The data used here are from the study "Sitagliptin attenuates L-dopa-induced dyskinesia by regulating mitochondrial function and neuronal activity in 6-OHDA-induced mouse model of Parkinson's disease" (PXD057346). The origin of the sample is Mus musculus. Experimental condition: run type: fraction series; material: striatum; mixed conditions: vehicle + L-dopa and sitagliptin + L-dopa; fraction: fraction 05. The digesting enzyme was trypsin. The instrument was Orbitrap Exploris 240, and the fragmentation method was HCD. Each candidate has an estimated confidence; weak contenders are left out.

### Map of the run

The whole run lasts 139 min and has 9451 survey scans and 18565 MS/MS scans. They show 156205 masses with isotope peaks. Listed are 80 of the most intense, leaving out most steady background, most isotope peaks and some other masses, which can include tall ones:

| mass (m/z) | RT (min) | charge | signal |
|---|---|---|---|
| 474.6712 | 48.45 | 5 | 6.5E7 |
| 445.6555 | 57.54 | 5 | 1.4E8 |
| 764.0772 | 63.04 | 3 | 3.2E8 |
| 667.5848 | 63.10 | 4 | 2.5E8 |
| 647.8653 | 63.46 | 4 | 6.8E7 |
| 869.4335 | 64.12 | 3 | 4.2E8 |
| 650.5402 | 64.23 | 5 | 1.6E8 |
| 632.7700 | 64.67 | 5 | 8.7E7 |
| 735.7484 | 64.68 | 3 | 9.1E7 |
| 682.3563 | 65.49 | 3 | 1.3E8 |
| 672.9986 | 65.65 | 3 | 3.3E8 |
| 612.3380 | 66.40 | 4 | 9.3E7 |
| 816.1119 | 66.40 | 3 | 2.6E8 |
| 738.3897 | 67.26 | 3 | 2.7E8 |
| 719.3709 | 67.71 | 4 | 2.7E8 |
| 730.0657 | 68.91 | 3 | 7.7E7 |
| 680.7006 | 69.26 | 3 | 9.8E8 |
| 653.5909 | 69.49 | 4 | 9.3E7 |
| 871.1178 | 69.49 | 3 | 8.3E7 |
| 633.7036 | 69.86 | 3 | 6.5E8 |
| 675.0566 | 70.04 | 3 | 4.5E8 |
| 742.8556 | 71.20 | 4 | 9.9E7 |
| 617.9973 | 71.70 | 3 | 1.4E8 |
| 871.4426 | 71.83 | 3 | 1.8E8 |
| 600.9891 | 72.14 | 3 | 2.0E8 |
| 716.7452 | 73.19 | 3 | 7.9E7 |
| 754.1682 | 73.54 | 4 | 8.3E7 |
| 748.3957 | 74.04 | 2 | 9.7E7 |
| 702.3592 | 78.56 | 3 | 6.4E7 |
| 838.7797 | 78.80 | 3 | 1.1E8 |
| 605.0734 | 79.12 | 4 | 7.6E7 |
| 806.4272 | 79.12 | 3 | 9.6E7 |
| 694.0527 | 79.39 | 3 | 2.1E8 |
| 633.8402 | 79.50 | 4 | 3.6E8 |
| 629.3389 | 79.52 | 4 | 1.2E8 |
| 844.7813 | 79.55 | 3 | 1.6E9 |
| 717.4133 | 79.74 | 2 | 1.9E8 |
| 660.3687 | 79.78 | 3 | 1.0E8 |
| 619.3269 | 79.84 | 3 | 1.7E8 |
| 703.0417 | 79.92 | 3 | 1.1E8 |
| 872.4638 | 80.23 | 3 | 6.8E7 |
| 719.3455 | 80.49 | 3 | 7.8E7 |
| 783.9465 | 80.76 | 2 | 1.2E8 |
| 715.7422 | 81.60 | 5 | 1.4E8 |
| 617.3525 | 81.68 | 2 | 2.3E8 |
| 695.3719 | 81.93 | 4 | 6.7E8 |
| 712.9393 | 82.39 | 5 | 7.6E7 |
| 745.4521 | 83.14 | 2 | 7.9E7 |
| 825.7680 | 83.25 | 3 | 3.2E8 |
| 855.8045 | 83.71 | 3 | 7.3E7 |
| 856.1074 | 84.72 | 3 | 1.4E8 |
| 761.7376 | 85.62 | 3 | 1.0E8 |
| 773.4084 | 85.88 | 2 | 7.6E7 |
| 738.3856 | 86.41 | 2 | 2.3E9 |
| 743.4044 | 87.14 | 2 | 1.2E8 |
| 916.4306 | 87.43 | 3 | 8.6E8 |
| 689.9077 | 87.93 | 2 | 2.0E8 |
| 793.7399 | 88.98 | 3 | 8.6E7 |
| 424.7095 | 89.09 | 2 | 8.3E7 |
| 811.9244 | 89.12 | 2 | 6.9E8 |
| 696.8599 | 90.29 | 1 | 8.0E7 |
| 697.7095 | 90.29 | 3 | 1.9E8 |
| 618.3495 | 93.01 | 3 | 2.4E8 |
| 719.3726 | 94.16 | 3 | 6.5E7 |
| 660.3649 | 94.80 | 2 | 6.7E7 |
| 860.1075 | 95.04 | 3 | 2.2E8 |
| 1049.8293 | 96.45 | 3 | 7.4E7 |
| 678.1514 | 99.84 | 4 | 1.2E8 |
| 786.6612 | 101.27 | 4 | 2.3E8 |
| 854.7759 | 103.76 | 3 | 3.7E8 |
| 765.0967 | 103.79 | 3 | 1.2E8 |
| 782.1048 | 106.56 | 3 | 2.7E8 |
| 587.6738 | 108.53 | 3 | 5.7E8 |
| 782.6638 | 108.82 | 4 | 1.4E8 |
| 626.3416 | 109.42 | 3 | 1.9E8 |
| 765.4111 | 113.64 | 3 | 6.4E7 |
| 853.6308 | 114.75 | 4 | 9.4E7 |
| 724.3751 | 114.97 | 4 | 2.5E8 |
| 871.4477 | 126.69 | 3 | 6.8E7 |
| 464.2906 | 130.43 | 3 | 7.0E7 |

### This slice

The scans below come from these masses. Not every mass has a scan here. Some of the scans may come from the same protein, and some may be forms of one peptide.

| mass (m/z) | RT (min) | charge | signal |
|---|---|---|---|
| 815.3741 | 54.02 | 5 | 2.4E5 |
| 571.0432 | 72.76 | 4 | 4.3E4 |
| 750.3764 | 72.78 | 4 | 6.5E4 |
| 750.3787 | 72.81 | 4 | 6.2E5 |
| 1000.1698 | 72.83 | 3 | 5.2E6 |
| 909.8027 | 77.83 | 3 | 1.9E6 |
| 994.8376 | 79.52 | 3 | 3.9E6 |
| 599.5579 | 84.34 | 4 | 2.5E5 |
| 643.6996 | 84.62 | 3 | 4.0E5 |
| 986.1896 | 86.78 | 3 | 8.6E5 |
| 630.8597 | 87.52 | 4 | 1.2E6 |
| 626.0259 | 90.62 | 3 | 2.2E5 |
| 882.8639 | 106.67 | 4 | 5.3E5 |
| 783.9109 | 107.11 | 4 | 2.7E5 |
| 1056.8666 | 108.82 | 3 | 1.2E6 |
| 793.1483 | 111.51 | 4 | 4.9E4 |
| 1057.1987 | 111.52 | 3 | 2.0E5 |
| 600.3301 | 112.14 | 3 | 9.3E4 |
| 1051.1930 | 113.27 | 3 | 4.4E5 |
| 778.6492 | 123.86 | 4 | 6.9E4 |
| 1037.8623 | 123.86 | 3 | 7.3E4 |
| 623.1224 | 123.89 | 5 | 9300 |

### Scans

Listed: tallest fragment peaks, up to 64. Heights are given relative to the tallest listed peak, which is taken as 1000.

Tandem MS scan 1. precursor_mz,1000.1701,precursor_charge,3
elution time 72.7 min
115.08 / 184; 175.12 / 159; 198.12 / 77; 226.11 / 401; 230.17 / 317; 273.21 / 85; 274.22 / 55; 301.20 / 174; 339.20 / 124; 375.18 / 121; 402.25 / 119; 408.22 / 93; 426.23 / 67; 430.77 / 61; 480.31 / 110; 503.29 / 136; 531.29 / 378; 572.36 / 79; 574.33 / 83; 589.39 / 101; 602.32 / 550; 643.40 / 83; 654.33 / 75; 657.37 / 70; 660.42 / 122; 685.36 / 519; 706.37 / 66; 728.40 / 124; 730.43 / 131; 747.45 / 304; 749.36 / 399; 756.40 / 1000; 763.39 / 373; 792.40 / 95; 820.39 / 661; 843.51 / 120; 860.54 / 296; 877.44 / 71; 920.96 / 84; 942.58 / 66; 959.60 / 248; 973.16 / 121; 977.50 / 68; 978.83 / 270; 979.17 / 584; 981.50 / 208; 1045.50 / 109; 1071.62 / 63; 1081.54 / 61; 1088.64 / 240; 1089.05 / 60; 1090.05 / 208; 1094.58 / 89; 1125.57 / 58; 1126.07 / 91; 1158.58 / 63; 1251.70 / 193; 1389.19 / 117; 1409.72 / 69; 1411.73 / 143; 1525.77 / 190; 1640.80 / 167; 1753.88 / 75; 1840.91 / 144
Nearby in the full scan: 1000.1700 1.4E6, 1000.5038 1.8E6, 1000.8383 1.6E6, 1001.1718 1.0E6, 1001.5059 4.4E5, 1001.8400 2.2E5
ID: (tmt)-ATEAM(ox)APQLSLDNC(cam)YEVLSAGK(tmt)R
Posterior probability: 0.99
Could also be: none
Protein: Kelch repeat and BTB domain-containing protein 11 (Kbtbd11, Q8BNW9)
What each peak is: y1 +R 175.12 | y3 +GK(tmt) 589.39 | y4 +A 660.42 | y5 +S 747.45 | y6 +L 860.54 | y6^2 430.77 | y7 +V 959.60 | y7^2 480.31 | y8 +E 1088.64 | y9 +Y 1251.70 | y10 +C(cam) 1411.73 | y10^2 706.37 | y11 +N 1525.77 | y11^2 763.39 | y12 +D 1640.80 | y13 +L 1753.88 | y13^2 877.44 | y14 +S 1840.91 | y14^2 920.96 | y15^2 +L 977.50 | y17^2 +PQ 1090.05 | y18^2 +A 1125.57 | b1 +(tmt)-A 301.20 | b2 +T 402.25 | b3 +E 531.29 | b4 +A 602.32 | b5 +M(ox) 749.36 | b6 +A 820.39 | b8 +PQ 1045.50 | b9 +L 1158.58 | y3-NH3 572.36 | y4-NH3 643.40 | y5-NH3 730.43 | y6-NH3 843.51 | y7-NH3 942.58 | y8-NH3 1071.62 | y17-NH3^2 1081.54 | b5-CH4SO 685.36 | b6-CH4SO 756.40 | b8-CH4SO 981.50 | b9-CH4SO 1094.58 | b12-CH4SO 1409.72 | a1 273.21 | a3 503.29 | a4 574.33 | a6 792.40 | parent-CH4SO^3 978.83 | internal PQ-CO 198.12 | internal PQ 226.11 | internal PQL 339.20 | internal PQLS 426.23 | internal PQLSLD 654.33 | intact tag 230.17 | parent-CH4SO^3 13C 979.17 | y18^2 13C 1126.07

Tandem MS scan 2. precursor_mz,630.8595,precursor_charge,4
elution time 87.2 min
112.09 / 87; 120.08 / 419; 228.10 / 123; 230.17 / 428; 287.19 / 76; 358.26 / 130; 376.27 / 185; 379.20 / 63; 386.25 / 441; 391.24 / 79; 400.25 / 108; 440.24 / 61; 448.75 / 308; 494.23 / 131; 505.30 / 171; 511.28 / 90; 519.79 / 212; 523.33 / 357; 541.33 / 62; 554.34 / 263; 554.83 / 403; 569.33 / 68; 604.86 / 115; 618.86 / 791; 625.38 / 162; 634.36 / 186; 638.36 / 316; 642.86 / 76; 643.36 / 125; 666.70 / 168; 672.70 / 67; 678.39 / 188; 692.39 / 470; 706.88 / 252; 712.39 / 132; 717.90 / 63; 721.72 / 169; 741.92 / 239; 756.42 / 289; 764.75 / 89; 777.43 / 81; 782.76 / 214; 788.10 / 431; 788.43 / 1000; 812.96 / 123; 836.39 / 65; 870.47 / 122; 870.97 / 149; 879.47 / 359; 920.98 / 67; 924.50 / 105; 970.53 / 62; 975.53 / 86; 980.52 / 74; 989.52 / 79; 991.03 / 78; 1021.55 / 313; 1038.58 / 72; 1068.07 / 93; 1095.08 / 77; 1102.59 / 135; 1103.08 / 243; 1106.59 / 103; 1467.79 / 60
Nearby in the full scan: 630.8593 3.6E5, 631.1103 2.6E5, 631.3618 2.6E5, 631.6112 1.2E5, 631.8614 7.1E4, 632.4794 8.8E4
ID: (tmt)-GVPAARDIVQFVPFRDFK(tmt)
Posterior probability: 0.99
Could also be: none
Protein: Copine-6 (Cpne6, Q9Z140)
What each peak is: y1 +K(tmt) 376.27 | y2 +F 523.33 | y3 +D 638.36 | y6 +PFR 1038.58 | y6^2 519.79 | y7^2 +V 569.33 | y8^2 +F 642.86 | y9^2 +Q 706.88 | y10^2 +V 756.42 | y11^2 +I 812.96 | y12^2 +D 870.47 | y16^3 712.39 | b1 +(tmt)-G 287.19 | b2 +V 386.25 | b4 +PA 554.34 | b5 +A 625.38 | b6^2 +R 391.24 | b7^2 +D 448.75 | b8^2 +I 505.30 | b9^2 +V 554.83 | b10^2 +Q 618.86 | b11^2 +F 692.39 | b12^2 +V 741.92 | b16^3 666.70 | y4-NH3 777.43 | y5-NH3 924.50 | y6-NH3 1021.55 | y6-NH3^2 511.28 | y14-NH3^2 975.53 | b7-NH3 879.47 | b7-NH3^2 440.24 | b16-NH3^2 991.03 | a2 358.26 | immonium R-NH3 112.09 | immonium F 120.08 | intact tag 230.17 | y12^2 13C 870.97

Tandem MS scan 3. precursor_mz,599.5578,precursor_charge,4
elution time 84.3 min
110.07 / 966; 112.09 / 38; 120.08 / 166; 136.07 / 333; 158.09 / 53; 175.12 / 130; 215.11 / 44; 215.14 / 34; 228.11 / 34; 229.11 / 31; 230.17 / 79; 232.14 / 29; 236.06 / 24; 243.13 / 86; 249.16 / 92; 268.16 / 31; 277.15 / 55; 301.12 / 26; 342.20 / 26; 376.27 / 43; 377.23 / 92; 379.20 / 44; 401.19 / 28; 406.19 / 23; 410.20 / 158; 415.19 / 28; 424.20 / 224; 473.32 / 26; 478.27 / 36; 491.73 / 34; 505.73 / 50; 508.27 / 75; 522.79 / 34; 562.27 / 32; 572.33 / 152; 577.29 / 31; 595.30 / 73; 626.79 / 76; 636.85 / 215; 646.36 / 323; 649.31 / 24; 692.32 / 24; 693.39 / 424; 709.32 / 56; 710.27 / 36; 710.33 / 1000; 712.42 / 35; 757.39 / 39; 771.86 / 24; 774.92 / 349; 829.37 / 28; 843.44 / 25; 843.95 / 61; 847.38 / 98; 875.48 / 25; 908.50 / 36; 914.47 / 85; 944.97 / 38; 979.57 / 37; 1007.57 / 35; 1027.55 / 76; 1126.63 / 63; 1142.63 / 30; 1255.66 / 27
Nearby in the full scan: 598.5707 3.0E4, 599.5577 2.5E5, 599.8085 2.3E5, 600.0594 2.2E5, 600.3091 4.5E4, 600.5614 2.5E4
ID: (tmt)-FMSDHYLEVLREPAVFGR
Posterior probability: 0.99
Could also be: none
Protein: Kelch repeat and BTB domain-containing protein 11 (Kbtbd11, Q8BNW9)
What each peak is: y1 +R 175.12 | y2 +G 232.14 | y3 +F 379.20 | y4 +V 478.27 | y6 +PA 646.36 | y9^2 +LRE 522.79 | y10^2 +V 572.33 | y11^2 +E 636.85 | y12^2 +L 693.39 | y13^2 +Y 774.92 | y14^2 +H 843.44 | b1 +(tmt)-F 377.23 | b2 +M 508.27 | b3 +S 595.30 | b4 +D 710.33 | b5 +H 847.38 | b5^2 424.20 | b6^2 +Y 505.73 | b7^2 +L 562.27 | b8^2 +E 626.79 | y1-NH3 158.09 | y2-NH3 215.11 | y7-H2O 757.39 | y8-NH3 914.47 | y9-NH3 1027.55 | y10-NH3 1126.63 | y11-NH3 1255.66 | b3-H2O 577.29 | b4-H2O 692.32 | b5-H2O 829.37 | b5-H2O^2 415.19 | internal LE-CO 215.14 | internal EV 229.11 | internal LE 243.13 | internal YL-CO 249.16 | internal PAV 268.16 | internal YL 277.15 | internal HY 301.12 | internal LEV 342.20 | internal YLE 406.19 | immonium H 110.07 | immonium R-NH3 112.09 | immonium F 120.08 | immonium Y 136.07 | intact tag 230.17

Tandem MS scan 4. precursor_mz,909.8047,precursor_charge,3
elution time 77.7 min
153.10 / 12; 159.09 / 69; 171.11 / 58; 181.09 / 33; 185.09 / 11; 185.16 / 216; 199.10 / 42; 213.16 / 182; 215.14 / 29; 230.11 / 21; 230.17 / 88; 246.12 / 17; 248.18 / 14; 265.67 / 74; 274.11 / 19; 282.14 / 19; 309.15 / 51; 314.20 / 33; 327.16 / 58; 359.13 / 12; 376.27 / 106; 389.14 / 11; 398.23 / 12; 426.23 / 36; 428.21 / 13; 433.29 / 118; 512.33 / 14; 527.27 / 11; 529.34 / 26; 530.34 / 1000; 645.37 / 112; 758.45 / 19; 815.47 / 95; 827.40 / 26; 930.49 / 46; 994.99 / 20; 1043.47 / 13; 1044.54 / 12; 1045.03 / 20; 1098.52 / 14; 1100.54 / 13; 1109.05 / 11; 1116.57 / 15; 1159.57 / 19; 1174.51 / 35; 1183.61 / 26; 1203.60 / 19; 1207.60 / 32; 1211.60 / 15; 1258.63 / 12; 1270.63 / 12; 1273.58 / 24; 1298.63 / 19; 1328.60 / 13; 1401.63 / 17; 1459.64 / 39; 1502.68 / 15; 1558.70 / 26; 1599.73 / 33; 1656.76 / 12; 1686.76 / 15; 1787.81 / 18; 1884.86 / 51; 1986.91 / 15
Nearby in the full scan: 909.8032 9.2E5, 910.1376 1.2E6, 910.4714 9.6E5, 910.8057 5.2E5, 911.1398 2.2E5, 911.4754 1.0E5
ID: VLTPTQVMNRPSSISWDGLDPGK(tmt)
Posterior probability: 0.99
Could also be: none
Protein: Phosphatidylethanolamine-binding protein 1 (Pebp1, P70296)
What each peak is: y1 +K(tmt) 376.27 | y2 +G 433.29 | y3 +P 530.34 | y3^2 265.67 | y4 +D 645.37 | y5 +L 758.45 | y6 +G 815.47 | y7 +D 930.49 | y8 +W 1116.57 | y9 +S 1203.60 | y16^2 994.99 | y20^2 1207.60 | b2 +VL 213.16 | b3 +T 314.20 | y3-H2O 512.33 | a2 185.16 | internal GL 171.11 | internal TP-H2O 181.09 | internal PS 185.09 | internal TP 199.10 | internal LT 215.14 | internal TQ 230.11 | internal SW-CO 246.12 | internal SW 274.11 | internal PTQ-H2O 309.15 | internal PTQ 327.16 | internal WDG 359.13 | internal SWD 389.14 | internal PTQV 426.23 | internal TPTQ 428.21 | immonium W 159.09 | intact tag 230.17

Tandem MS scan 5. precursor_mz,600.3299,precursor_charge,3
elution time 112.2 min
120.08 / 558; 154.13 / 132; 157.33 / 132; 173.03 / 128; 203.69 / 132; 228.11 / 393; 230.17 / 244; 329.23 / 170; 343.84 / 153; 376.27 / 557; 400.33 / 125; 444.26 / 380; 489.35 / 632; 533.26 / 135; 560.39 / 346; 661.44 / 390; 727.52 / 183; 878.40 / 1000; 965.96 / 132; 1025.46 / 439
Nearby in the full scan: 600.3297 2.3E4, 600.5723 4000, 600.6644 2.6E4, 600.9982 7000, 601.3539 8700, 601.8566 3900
ID: (tmt)-VN(deam)FGDDFLTALK(tmt)
Posterior probability: 0.99
Could also be: none
Protein: Tubulin-specific chaperone E (Tbce, Q8CIV8)
What each peak is: y1 +K(tmt) 376.27 | y2 +L 489.35 | y3 +A 560.39 | y4 +T 661.44 | b1 +(tmt)-V 329.23 | b2 +N(deam) 444.26 | b6 878.40 | b7 +F 1025.46 | immonium F 120.08 | intact tag 230.17

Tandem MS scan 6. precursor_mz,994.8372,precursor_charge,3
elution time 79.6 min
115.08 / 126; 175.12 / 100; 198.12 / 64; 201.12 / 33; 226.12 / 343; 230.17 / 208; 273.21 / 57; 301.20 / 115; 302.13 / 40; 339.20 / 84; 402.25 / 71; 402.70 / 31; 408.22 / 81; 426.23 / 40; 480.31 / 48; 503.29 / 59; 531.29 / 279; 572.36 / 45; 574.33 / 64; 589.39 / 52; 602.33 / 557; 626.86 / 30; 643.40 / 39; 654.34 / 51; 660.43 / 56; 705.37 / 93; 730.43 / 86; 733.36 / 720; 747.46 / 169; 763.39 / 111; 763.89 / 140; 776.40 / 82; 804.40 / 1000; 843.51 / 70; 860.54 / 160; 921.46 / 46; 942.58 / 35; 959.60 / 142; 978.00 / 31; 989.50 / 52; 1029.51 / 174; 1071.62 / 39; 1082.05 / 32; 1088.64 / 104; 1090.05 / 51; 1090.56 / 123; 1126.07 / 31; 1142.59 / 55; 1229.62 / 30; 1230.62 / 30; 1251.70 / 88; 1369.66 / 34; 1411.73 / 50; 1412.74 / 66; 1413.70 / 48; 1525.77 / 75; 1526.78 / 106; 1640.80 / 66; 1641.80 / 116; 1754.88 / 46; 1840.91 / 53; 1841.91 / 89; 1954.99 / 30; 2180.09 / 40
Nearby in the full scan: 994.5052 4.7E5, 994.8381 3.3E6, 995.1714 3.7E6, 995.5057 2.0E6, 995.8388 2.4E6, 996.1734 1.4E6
Against scan 1, the neutral mass is about 16.00 Da lighter. The peaks in common include scan 1's y8, y9, y10, y11, y11^2, y12, y14 and y17^2. Moved by the same mass: that scan's b5 to 733.36, b6 to 804.40, b8 to 1029.51, b9 to 1142.59.
ID: (tmt)-ATEAMAPQLSLDNC(cam)YEVLSAGK(tmt)R
Posterior probability: 0.99
Could also be: none
Protein: Kelch repeat and BTB domain-containing protein 11 (Kbtbd11, Q8BNW9)
What each peak is: y1 +R 175.12 | y3 +GK(tmt) 589.39 | y4 +A 660.43 | y5 +S 747.46 | y6 +L 860.54 | y7 +V 959.60 | y7^2 480.31 | y8 +E 1088.64 | y9 +Y 1251.70 | y10 +C(cam) 1411.73 | y11 +N 1525.77 | y11^2 763.39 | y12 +D 1640.80 | y14 +SL 1840.91 | y17^2 +PQL 1090.05 | b1 +(tmt)-A 301.20 | b2 +T 402.25 | b3 +E 531.29 | b4 +A 602.33 | b5 +M 733.36 | b6 +A 804.40 | b8 +PQ 1029.51 | b9 +L 1142.59 | b10 +S 1229.62 | y3-NH3 572.36 | y4-NH3 643.40 | y5-NH3 730.43 | y6-NH3 843.51 | y7-NH3 942.58 | y8-NH3 1071.62 | a1 273.21 | a3 503.29 | a4 574.33 | a5 705.37 | a6 776.40 | internal PQ-CO 198.12 | internal LS 201.12 | internal PQ 226.12 | internal TEA 302.13 | internal PQL 339.20 | internal PQLS 426.23 | internal PQLSLD 654.34 | intact tag 230.17 | y11^2 13C 763.89 | y17^2 13C 1090.56 | b10 13C 1230.62 | y10 13C 1412.74 | y11 13C 1526.78 | y12 13C 1641.80 | y14 13C 1841.91

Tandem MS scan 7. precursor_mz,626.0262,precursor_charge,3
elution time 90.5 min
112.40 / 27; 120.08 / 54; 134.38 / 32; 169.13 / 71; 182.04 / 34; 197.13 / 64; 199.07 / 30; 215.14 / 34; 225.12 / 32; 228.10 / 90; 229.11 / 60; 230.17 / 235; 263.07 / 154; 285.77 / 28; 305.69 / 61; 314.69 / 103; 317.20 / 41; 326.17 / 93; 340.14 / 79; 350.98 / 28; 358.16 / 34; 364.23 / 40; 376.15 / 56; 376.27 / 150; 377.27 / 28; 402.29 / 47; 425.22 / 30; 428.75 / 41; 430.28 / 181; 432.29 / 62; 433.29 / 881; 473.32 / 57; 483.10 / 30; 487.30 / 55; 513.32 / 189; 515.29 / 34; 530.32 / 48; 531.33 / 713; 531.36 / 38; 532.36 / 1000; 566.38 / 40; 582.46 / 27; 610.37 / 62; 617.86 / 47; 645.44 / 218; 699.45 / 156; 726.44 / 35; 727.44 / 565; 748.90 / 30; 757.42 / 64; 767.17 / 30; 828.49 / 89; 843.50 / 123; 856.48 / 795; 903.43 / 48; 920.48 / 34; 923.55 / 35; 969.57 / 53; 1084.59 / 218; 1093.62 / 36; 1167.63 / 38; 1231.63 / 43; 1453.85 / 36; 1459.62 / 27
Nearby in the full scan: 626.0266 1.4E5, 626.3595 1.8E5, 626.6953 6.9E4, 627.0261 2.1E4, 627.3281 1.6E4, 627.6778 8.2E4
ID: (tmt)-SITPVEIDM(ox)IVGK(tmt)
Posterior probability: 0.99
Could also be: none
Protein: Profilin-2 (Pfn2, Q9JJV2)
What each peak is: y1 +K(tmt) 376.27 | y2 +G 433.29 | y3 +V 532.36 | y4 +I 645.44 | b1 +(tmt)-S 317.20 | b2 +I 430.28 | b3 +T 531.33 | b5 +PV 727.44 | b6 +E 856.48 | b7 +I 969.57 | b8 +D 1084.59 | b9 +M(ox) 1231.63 | y6-CH4SO 843.50 | b3-H2O 513.32 | b4-H2O 610.37 | b9-CH4SO 1167.63 | a2 402.29 | a5 699.45 | a6 828.49 | internal PV-CO 169.13 | internal PV 197.13 | internal IT 215.14 | internal VE 229.11 | internal DM(ox) 263.07 | internal PVE 326.17 | internal EID-H2O 340.14 | internal EID 358.16 | internal IDM(ox) 376.15 | intact tag 230.17

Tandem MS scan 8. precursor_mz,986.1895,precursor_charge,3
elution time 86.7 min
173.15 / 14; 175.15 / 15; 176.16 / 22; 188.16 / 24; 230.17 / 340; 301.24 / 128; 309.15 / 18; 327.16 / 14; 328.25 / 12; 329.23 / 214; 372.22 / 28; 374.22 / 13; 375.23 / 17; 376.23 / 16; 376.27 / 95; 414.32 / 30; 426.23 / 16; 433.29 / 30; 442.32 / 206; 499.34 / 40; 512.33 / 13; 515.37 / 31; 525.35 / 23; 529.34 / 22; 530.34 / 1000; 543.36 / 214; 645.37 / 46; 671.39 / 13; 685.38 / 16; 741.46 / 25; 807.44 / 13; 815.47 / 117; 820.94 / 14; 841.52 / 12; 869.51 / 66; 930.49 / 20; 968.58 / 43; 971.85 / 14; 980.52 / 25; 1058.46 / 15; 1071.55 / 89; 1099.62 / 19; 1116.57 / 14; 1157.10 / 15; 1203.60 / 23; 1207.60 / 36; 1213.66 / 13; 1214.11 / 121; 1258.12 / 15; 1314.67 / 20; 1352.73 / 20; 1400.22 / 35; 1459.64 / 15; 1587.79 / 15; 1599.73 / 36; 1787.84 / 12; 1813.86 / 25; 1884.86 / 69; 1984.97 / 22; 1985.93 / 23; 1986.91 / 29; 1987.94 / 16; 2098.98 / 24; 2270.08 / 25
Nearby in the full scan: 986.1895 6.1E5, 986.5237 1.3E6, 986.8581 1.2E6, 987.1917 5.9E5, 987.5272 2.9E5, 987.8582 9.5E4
Compared with scan 4, this peptide measures about 229.15 Da heavier. Shared peaks include that scan's y2, y3, y4, y6, y7, y8, y9 and y20^2. Shifted by that mass: that scan's b2 to 442.32, b3 to 543.36.
ID: (tmt)-VLTPTQVMNRPSSISWDGLDPGK(tmt)
Posterior probability: 0.99
Could also be: none
Protein: Phosphatidylethanolamine-binding protein 1 (Pebp1, P70296)
What each peak is: y1 +K(tmt) 376.27 | y2 +G 433.29 | y3 +P 530.34 | y4 +D 645.37 | y6 +GL 815.47 | y7 +D 930.49 | y8 +W 1116.57 | y9 +S 1203.60 | y13 1587.79 | y20^2 1207.60 | y21^2 +T 1258.12 | y22^2 +L 1314.67 | b1 +(tmt)-V 329.23 | b2 +L 442.32 | b3 +T 543.36 | b5 +PT 741.46 | b6 +Q 869.51 | b7 +V 968.58 | b8 +M 1099.62 | b9 +N 1213.66 | b10^2 +R 685.38 | b13^2 +PSS 820.94 | b17^2 1071.55 | b20^2 +GLD 1214.11 | y3-H2O 512.33 | b3-H2O 525.35 | b10-NH3 1352.73 | a1 301.24 | a2 414.32 | a3 515.37 | a6 841.52 | parent-NH3^3 980.52 | internal PTQ-H2O 309.15 | internal PTQ 327.16 | internal PTQV 426.23 | intact tag 230.17

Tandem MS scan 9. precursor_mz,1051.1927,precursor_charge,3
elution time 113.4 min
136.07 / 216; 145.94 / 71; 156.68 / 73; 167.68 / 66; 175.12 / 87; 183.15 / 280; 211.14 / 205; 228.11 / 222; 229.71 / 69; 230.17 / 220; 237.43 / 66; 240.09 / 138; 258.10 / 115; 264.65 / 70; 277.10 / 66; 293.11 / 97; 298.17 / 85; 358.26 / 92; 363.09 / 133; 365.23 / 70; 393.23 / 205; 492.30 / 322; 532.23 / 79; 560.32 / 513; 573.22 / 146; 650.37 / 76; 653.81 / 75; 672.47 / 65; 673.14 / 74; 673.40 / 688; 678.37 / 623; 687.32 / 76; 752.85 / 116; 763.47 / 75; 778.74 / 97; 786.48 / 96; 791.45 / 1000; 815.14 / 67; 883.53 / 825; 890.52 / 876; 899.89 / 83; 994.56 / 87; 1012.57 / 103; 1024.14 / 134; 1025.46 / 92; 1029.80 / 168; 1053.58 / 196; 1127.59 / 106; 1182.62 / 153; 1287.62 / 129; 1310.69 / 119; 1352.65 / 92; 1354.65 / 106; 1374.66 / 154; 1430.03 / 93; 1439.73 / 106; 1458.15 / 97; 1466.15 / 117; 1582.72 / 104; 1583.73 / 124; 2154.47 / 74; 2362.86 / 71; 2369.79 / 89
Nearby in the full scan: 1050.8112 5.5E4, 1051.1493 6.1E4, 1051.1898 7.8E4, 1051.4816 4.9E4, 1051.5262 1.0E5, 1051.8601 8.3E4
ID: (tmt)-YVWLVYEQEQPLSC(cam)DEPILSN(-nh3)K(tmt)
Posterior probability: 0.75
Could also be: none
Protein: Phosphatidylethanolamine-binding protein 1 (Pebp1, P70296), if the peptide is right
What each peak is: y3 +SN(-nh3)K(tmt) 560.32 | y4 +L 673.40 | y5 +I 786.48 | y6 +P 883.53 | y7 +E 1012.57 | y8 +D 1127.59 | y9 +C(cam) 1287.62 | y10 +S 1374.66 | b1 +(tmt)-Y 393.23 | b2 +V 492.30 | b3 +W 678.37 | b4 +L 791.45 | b5 +V 890.52 | b6 +Y 1053.58 | b7 +E 1182.62 | b8 +Q 1310.69 | b9 +E 1439.73 | y1-H2O 358.26 | y7-H2O 994.56 | a1 365.23 | a3 650.37 | internal PL-CO 183.15 | internal PL 211.14 | internal EQ-H2O 240.09 | internal EQ 258.10 | internal YE 293.11 | internal PLS 298.17 | internal SC(cam)D 363.09 | internal PLSC(cam)D 573.22 | immonium Y 136.07 | intact tag 230.17

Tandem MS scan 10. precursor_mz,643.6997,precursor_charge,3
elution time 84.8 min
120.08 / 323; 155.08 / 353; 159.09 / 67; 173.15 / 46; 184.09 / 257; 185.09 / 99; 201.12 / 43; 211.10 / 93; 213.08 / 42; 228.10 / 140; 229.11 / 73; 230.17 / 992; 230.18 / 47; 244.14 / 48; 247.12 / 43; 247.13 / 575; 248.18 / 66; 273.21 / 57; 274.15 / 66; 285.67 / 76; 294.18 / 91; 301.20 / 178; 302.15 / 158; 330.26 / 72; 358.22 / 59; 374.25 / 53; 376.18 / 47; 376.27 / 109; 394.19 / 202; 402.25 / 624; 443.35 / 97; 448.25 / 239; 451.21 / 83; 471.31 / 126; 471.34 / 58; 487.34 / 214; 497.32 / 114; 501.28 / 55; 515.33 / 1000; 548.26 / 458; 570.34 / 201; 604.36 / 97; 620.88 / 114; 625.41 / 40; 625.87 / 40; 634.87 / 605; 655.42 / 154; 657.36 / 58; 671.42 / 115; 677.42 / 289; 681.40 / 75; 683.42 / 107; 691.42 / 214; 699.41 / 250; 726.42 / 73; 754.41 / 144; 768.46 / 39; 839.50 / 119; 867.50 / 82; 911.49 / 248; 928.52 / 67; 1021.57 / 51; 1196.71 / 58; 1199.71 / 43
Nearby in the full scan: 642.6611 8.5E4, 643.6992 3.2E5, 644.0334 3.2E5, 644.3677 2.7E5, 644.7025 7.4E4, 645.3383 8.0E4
ID: none found

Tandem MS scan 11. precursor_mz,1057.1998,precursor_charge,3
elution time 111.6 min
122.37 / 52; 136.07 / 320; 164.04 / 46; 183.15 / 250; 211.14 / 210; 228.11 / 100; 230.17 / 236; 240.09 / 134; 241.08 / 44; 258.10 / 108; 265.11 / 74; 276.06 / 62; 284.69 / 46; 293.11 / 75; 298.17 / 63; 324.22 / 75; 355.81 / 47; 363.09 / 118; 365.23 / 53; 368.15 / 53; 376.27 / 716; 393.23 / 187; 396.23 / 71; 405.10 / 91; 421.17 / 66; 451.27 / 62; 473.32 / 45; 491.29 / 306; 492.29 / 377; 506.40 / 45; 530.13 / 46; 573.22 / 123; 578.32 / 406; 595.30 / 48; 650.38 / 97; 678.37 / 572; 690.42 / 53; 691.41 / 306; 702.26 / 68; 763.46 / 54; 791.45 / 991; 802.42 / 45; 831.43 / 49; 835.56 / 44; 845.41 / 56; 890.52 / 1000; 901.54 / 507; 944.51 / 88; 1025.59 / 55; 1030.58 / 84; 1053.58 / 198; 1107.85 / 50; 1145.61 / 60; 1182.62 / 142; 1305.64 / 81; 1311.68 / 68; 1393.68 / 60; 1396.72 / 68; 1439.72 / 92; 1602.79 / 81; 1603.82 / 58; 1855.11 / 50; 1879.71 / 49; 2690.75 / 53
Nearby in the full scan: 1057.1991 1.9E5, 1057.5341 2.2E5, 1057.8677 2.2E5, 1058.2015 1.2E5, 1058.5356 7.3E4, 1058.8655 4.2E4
ID: (tmt)-YVWLVYEQEQPLSC(cam)DEPILSN(deam)K(tmt)
Posterior probability: 0.99
Could also be: none
Protein: Phosphatidylethanolamine-binding protein 1 (Pebp1, P70296)
What each peak is: y1 +K(tmt) 376.27 | y2 +N(deam) 491.29 | y3 +S 578.32 | y4 +L 691.41 | y6 +PI 901.54 | y6^2 451.27 | y7 +E 1030.58 | y8 +D 1145.61 | y9 +C(cam) 1305.64 | y12 +PLS 1602.79 | b1 +(tmt)-Y 393.23 | b2 +V 492.29 | b3 +W 678.37 | b4 +L 791.45 | b5 +V 890.52 | b6 +Y 1053.58 | b7 +E 1182.62 | b9 +QE 1439.72 | a1 365.23 | a3 650.38 | a4 763.46 | a6 1025.59 | internal PL-CO 183.15 | internal PL 211.14 | internal EQ-H2O 240.09 | internal EQ 258.10 | internal YE-CO 265.11 | internal C(cam)D 276.06 | internal YE 293.11 | internal PLS 298.17 | internal PIL 324.22 | internal SC(cam)D 363.09 | internal C(cam)DE 405.10 | internal YEQ 421.17 | internal PLSC(cam)D 573.22 | internal PLSC(cam)DE 702.26 | immonium Y 136.07 | intact tag 230.17

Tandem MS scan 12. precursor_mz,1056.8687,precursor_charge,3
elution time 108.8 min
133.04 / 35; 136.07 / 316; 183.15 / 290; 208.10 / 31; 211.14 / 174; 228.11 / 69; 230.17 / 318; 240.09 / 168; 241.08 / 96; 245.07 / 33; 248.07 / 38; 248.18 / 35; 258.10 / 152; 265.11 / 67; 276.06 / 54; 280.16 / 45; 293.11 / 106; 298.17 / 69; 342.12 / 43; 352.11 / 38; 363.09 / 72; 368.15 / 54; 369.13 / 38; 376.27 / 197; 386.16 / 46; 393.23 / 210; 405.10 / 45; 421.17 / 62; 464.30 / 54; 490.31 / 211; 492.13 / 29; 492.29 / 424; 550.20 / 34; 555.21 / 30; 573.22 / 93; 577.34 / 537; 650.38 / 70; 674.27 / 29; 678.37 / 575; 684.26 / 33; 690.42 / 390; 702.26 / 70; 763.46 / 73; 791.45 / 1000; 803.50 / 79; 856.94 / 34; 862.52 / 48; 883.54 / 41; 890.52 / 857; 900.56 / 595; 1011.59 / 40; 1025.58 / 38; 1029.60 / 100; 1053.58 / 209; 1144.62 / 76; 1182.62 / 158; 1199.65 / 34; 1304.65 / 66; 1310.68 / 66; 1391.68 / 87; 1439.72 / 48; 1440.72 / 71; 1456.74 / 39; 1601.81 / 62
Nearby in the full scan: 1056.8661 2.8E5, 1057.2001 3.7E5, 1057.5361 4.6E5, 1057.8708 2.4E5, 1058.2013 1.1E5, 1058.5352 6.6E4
Relative to scan 11, the neutral mass is about 0.99 Da lighter. Recurring here: scan 11's b2, b3, b4, b5, b6, b7, b9 and y1. Shifted by that mass: that scan's y2 to 490.31, y3 to 577.34, y4 to 690.42, y6 to 900.56, y7 to 1029.60.
ID: (tmt)-YVWLVYEQEQPLSC(cam)DEPILSNK(tmt)
Posterior probability: 0.99
Could also be: none
Protein: Phosphatidylethanolamine-binding protein 1 (Pebp1, P70296)
What each peak is: y1 +K(tmt) 376.27 | y2 +N 490.31 | y3 +S 577.34 | y4 +L 690.42 | y5 +I 803.50 | y6 +P 900.56 | y7 +E 1029.60 | y8 +D 1144.62 | y9 +C(cam) 1304.65 | y10 +S 1391.68 | y12 +PL 1601.81 | b1 +(tmt)-Y 393.23 | b2 +V 492.29 | b3 +W 678.37 | b4 +L 791.45 | b5 +V 890.52 | b6 +Y 1053.58 | b7 +E 1182.62 | b8 +Q 1310.68 | b9 +E 1439.72 | y6-NH3 883.54 | y7-H2O 1011.59 | a2 464.30 | a3 650.38 | a4 763.46 | a5 862.52 | a6 1025.58 | internal PL-CO 183.15 | internal PL 211.14 | internal EQ-H2O 240.09 | internal DE 245.07 | internal SC(cam) 248.07 | internal EQ 258.10 | internal YE-CO 265.11 | internal C(cam)D 276.06 | internal PLS-H2O 280.16 | internal YE 293.11 | internal PLS 298.17 | internal DEP 342.12 | internal SC(cam)D 363.09 | internal QEQ-H2O 368.15 | internal QEQ 386.16 | internal C(cam)DE 405.10 | internal YEQ 421.17 | internal SC(cam)DE 492.13 | internal YEQE 550.20 | internal PLSC(cam)D 573.22 | internal PLSC(cam)DE 702.26 | immonium C(cam) 133.04 | immonium Y 136.07 | intact tag 230.17 | b9 13C 1440.72

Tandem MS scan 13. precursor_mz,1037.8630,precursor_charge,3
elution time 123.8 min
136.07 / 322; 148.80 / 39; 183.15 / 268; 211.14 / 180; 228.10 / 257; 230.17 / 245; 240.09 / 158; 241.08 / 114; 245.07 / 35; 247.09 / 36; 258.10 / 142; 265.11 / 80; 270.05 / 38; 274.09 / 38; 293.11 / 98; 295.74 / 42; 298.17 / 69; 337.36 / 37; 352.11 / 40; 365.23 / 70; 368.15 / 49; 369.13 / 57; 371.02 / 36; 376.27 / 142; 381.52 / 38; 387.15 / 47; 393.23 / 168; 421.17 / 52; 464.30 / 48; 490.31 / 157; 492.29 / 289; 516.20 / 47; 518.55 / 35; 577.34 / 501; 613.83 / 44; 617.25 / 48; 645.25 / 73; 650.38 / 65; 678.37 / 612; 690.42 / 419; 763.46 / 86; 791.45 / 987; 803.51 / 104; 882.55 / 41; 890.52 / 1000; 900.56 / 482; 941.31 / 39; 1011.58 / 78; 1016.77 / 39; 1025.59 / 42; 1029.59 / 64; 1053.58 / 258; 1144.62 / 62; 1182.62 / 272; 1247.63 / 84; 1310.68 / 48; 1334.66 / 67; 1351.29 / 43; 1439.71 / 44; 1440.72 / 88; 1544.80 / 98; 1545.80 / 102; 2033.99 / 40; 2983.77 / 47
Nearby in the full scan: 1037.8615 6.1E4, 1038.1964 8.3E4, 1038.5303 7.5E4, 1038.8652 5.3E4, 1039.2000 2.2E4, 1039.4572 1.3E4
Against scan 12, this peptide measures about 57.02 Da lighter. Recurring here: scan 12's y1, y2, y3, y4, y5, y6, y7 and y8. Moved by the same mass: scan 12's y9 to 1247.63, y10 to 1334.66, y12 to 1544.80.
ID: (tmt)-YVWLVYEQEQPLSCDEPILSNK(tmt)
Posterior probability: 0.99
Could also be: none
Protein: Phosphatidylethanolamine-binding protein 1 (Pebp1, P70296)
What each peak is: y1 +K(tmt) 376.27 | y2 +N 490.31 | y3 +S 577.34 | y4 +L 690.42 | y5 +I 803.51 | y6 +P 900.56 | y7 +E 1029.59 | y8 +D 1144.62 | y9 +C 1247.63 | y10 +S 1334.66 | y12 +PL 1544.80 | b1 +(tmt)-Y 393.23 | b2 +V 492.29 | b3 +W 678.37 | b4 +L 791.45 | b5 +V 890.52 | b6 +Y 1053.58 | b7 +E 1182.62 | b8 +Q 1310.68 | b9 +E 1439.71 | y6-H2O 882.55 | y7-H2O 1011.58 | a1 365.23 | a2 464.30 | a3 650.38 | a4 763.46 | a6 1025.59 | internal PL-CO 183.15 | internal PL 211.14 | internal EQ-H2O 240.09 | internal DE 245.07 | internal EQ 258.10 | internal YE-CO 265.11 | internal YE 293.11 | internal PLS 298.17 | internal EQE-H2O 369.13 | internal EQE 387.15 | internal YEQ 421.17 | internal PLSCD 516.20 | internal PLSCDE 645.25 | immonium Y 136.07 | intact tag 230.17 | y12 13C 1545.80

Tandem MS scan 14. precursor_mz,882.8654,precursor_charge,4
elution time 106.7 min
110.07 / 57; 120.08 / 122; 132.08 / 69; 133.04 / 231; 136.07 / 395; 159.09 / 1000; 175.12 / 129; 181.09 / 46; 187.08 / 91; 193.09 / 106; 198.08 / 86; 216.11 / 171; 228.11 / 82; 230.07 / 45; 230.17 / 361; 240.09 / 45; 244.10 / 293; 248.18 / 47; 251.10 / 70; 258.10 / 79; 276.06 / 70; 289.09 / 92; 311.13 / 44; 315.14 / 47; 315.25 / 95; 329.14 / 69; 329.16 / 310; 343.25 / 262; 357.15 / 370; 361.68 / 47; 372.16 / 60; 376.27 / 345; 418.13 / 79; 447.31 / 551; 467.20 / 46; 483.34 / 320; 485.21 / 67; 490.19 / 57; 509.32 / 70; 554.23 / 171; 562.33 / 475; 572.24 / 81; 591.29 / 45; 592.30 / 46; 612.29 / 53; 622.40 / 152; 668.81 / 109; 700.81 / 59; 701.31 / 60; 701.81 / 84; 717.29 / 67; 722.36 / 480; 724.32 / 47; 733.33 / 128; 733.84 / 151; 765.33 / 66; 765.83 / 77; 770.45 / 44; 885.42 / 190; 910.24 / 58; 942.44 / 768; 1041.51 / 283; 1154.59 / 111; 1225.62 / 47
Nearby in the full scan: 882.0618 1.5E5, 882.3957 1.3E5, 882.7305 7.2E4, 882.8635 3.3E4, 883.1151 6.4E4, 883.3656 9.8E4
ID: (ac)-AGWQSYVDNLM(ox)C(cam)DGC(cam)C(cam)QEAAIVGYC(cam)DAK(tmt)
Posterior probability: 0.90
Could also be: none
Protein: Profilin-2 (Pfn2, Q9JJV2)
What each peak is: y1 +K(tmt) 376.27 | y2 +A 447.31 | y3 +D 562.33 | y4 +C(cam) 722.36 | y4^2 361.68 | y5 +Y 885.42 | y6 +G 942.44 | y7 +V 1041.51 | y8 +I 1154.59 | y9 +A 1225.62 | b3 +(ac)-AGW 357.15 | b4 +Q 485.21 | b5 +S 572.24 | b4-H2O 467.20 | b5-H2O 554.23 | b6-H2O 717.29 | a3 329.16 | internal GW-CO 216.11 | internal DN 230.07 | internal QE-H2O 240.09 | internal GW 244.10 | internal SY 251.10 | internal QE 258.10 | internal C(cam)D 276.06 | internal C(cam)Q 289.09 | internal WQ 315.14 | internal VDN 329.14 | internal GWQ 372.16 | internal C(cam)QE 418.13 | internal DNLM(ox) 490.19 | immonium C(cam) 133.04 | immonium Y 136.07 | immonium W 159.09 | intact tag 230.17

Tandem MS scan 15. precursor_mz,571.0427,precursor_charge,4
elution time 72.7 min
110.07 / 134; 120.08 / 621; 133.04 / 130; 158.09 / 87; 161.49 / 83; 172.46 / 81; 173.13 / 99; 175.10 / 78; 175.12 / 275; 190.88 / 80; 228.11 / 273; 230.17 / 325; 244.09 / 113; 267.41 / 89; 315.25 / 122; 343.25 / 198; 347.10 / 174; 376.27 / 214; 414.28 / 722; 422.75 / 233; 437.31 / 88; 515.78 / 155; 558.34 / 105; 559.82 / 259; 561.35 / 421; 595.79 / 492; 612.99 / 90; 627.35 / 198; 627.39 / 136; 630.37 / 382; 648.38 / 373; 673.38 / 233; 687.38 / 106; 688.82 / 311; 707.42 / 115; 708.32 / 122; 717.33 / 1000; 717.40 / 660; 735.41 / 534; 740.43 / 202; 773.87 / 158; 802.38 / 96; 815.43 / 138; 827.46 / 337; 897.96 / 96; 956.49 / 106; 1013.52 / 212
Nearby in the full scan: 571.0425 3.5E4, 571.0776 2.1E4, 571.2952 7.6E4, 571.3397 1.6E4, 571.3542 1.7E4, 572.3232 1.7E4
ID: (tmt)-LAFSSLGGEC(cam)GESLAELRR
Posterior probability: 0.99
Could also be: none
Protein: Microtubule cross-linking factor 2 (Mtcl2, E1U8D0)
What each peak is: y1 +R 175.12 | y7^2 422.75 | y9^2 +GE 515.78 | y10^2 +C(cam) 595.79 | y12^2 +GE 688.82 | y13^2 +G 717.33 | y14^2 +L 773.87 | b1 +(tmt)-L 343.25 | b2 +A 414.28 | b3 +F 561.35 | b4 +S 648.38 | b5 +S 735.41 | y1-NH3 158.09 | y5-NH3 627.35 | y6-NH3 740.43 | y7-NH3 827.46 | y8-NH3 956.49 | y9-NH3 1013.52 | y13-H2O^2 708.32 | b4-H2O 630.37 | b5-H2O 717.40 | a1 315.25 | a5 707.42 | internal GGE 244.09 | internal GEC(cam) 347.10 | immonium F 120.08 | immonium C(cam) 133.04 | intact tag 230.17

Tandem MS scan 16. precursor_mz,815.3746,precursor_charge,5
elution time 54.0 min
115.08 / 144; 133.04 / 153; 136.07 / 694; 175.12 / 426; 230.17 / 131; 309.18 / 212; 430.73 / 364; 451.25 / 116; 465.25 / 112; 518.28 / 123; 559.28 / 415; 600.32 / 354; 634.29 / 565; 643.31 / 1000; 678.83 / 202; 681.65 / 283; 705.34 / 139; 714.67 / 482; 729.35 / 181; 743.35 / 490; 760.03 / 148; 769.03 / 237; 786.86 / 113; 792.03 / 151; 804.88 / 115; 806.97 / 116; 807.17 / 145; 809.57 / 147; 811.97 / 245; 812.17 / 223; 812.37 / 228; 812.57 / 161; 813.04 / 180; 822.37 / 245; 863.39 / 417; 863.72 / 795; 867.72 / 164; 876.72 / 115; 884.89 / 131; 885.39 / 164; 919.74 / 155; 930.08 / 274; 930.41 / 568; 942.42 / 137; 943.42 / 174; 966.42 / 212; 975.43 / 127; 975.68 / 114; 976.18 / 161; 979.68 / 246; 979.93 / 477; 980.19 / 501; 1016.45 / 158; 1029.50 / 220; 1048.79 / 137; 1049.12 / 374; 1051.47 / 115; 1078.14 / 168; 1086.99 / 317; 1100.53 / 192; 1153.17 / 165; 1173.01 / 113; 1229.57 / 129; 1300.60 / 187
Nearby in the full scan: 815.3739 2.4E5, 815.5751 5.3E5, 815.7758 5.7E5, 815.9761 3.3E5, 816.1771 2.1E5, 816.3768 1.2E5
ID: (tmt)-SGSRPQSPSGDAESRGDAAVYC(cam)YQAEAGEWRELTR
Posterior probability: 0.99
Could also be: none
Protein: Kelch repeat and BTB domain-containing protein 11 (Kbtbd11, Q8BNW9)
What each peak is: y1 +R 175.12 | y4 +ELT 518.28 | y6^2 +WR 430.73 | y9^2 +AGE 559.28 | y13^2 804.88 | y14^2 +C(cam) 884.89 | y15^2 +Y 966.42 | y17^2 +AV 1051.47 | y18^2 +A 1086.99 | y20^2 +GD 1173.01 | y22^3 +SR 863.39 | y24^3 +AE 930.08 | y28^3 1048.79 | b4^2 309.18 | b7^2 +PQS 465.25 | b11^2 643.31 | b12^2 +A 678.83 | b13^2 +E 743.35 | b14^2 +S 786.86 | b17^3 +RGD 634.29 | b19^3 +AA 681.65 | b20^3 +V 714.67 | b21^3 +Y 769.03 | b22^3 +C(cam) 822.37 | b23^3 +Y 876.72 | y8-NH3 1029.50 | y9-NH3 1100.53 | y10-NH3 1229.57 | y11-NH3 1300.60 | b4-NH3 600.32 | b17-NH3^2 942.42 | parent-NH3^5 811.97 | immonium C(cam) 133.04 | immonium Y 136.07 | intact tag 230.17 | parent-NH3^5 13C 812.17 | parent-NH3^5 13C2 812.37 | parent-NH3^5 13C3 812.57 | y22^3 13C 863.72 | y14^2 13C 885.39 | y24^3 13C 930.41 | y28^3 13C 1049.12

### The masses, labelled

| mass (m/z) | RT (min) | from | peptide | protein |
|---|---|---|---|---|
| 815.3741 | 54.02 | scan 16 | (tmt)-SGSRPQSPSGDAESRGDAAVYC(cam)YQAEAGEWRELTR | Kbtbd11 |
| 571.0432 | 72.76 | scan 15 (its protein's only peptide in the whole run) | (tmt)-LAFSSLGGEC(cam)GESLAELRR | Mtcl2 (rests on one peptide) |
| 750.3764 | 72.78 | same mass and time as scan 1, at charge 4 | (tmt)-ATEAM(ox)APQLSLDNC(cam)YEVLSAGK(tmt)R | Kbtbd11 |
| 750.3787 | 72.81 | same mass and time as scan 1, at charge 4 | (tmt)-ATEAM(ox)APQLSLDNC(cam)YEVLSAGK(tmt)R | Kbtbd11 |
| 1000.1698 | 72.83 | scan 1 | (tmt)-ATEAM(ox)APQLSLDNC(cam)YEVLSAGK(tmt)R | Kbtbd11 |
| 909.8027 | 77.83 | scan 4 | VLTPTQVMNRPSSISWDGLDPGK(tmt) | Pebp1 |
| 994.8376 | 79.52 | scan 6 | (tmt)-ATEAMAPQLSLDNC(cam)YEVLSAGK(tmt)R | Kbtbd11 |
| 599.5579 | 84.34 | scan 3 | (tmt)-FMSDHYLEVLREPAVFGR | Kbtbd11 |
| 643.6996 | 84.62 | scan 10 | no label | - |
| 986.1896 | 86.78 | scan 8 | (tmt)-VLTPTQVMNRPSSISWDGLDPGK(tmt) | Pebp1 |
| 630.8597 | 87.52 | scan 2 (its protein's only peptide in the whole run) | (tmt)-GVPAARDIVQFVPFRDFK(tmt) | Cpne6 (rests on one peptide) |
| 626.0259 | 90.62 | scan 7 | (tmt)-SITPVEIDM(ox)IVGK(tmt) | Pfn2 |
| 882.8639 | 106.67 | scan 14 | (ac)-AGWQSYVDNLM(ox)C(cam)DGC(cam)C(cam)QEAAIVGYC(cam)DAK(tmt) | Pfn2 |
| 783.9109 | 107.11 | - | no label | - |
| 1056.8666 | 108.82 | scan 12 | (tmt)-YVWLVYEQEQPLSC(cam)DEPILSNK(tmt) | Pebp1 |
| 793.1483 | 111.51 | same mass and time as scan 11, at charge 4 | (tmt)-YVWLVYEQEQPLSC(cam)DEPILSN(deam)K(tmt) | Pebp1 |
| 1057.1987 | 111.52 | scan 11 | (tmt)-YVWLVYEQEQPLSC(cam)DEPILSN(deam)K(tmt) | Pebp1 |
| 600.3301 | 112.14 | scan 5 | (tmt)-VN(deam)FGDDFLTALK(tmt) | Tbce |
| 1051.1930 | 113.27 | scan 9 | (tmt)-YVWLVYEQEQPLSC(cam)DEPILSN(-nh3)K(tmt) (uncertain) | Pebp1, if the peptide is right |
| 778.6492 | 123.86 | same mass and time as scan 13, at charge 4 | (tmt)-YVWLVYEQEQPLSCDEPILSNK(tmt) | Pebp1 |
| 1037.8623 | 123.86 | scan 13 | (tmt)-YVWLVYEQEQPLSCDEPILSNK(tmt) | Pebp1 |
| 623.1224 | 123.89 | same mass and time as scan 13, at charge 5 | (tmt)-YVWLVYEQEQPLSCDEPILSNK(tmt) | Pebp1 |

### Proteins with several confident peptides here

- Scans 1, 3, 6 and 16: 3 peptides of Kelch repeat and BTB domain-containing protein 11 (Kbtbd11, Q8BNW9). These scans cover residues 229-251, 264-281 and 314-348 of its 633 residues.
- Scans 4, 8, 11, 12 and 13: 2 peptides of Phosphatidylethanolamine-binding protein 1 (Pebp1, P70296). These scans cover residues 40-62 and 120-141 of its 187 residues. Scan 9 may belong here too.
- Scans 7 and 14: 2 peptides of Profilin-2 (Pfn2, Q9JJV2). These scans cover residues 2-29 and 42-54 of its 140 residues.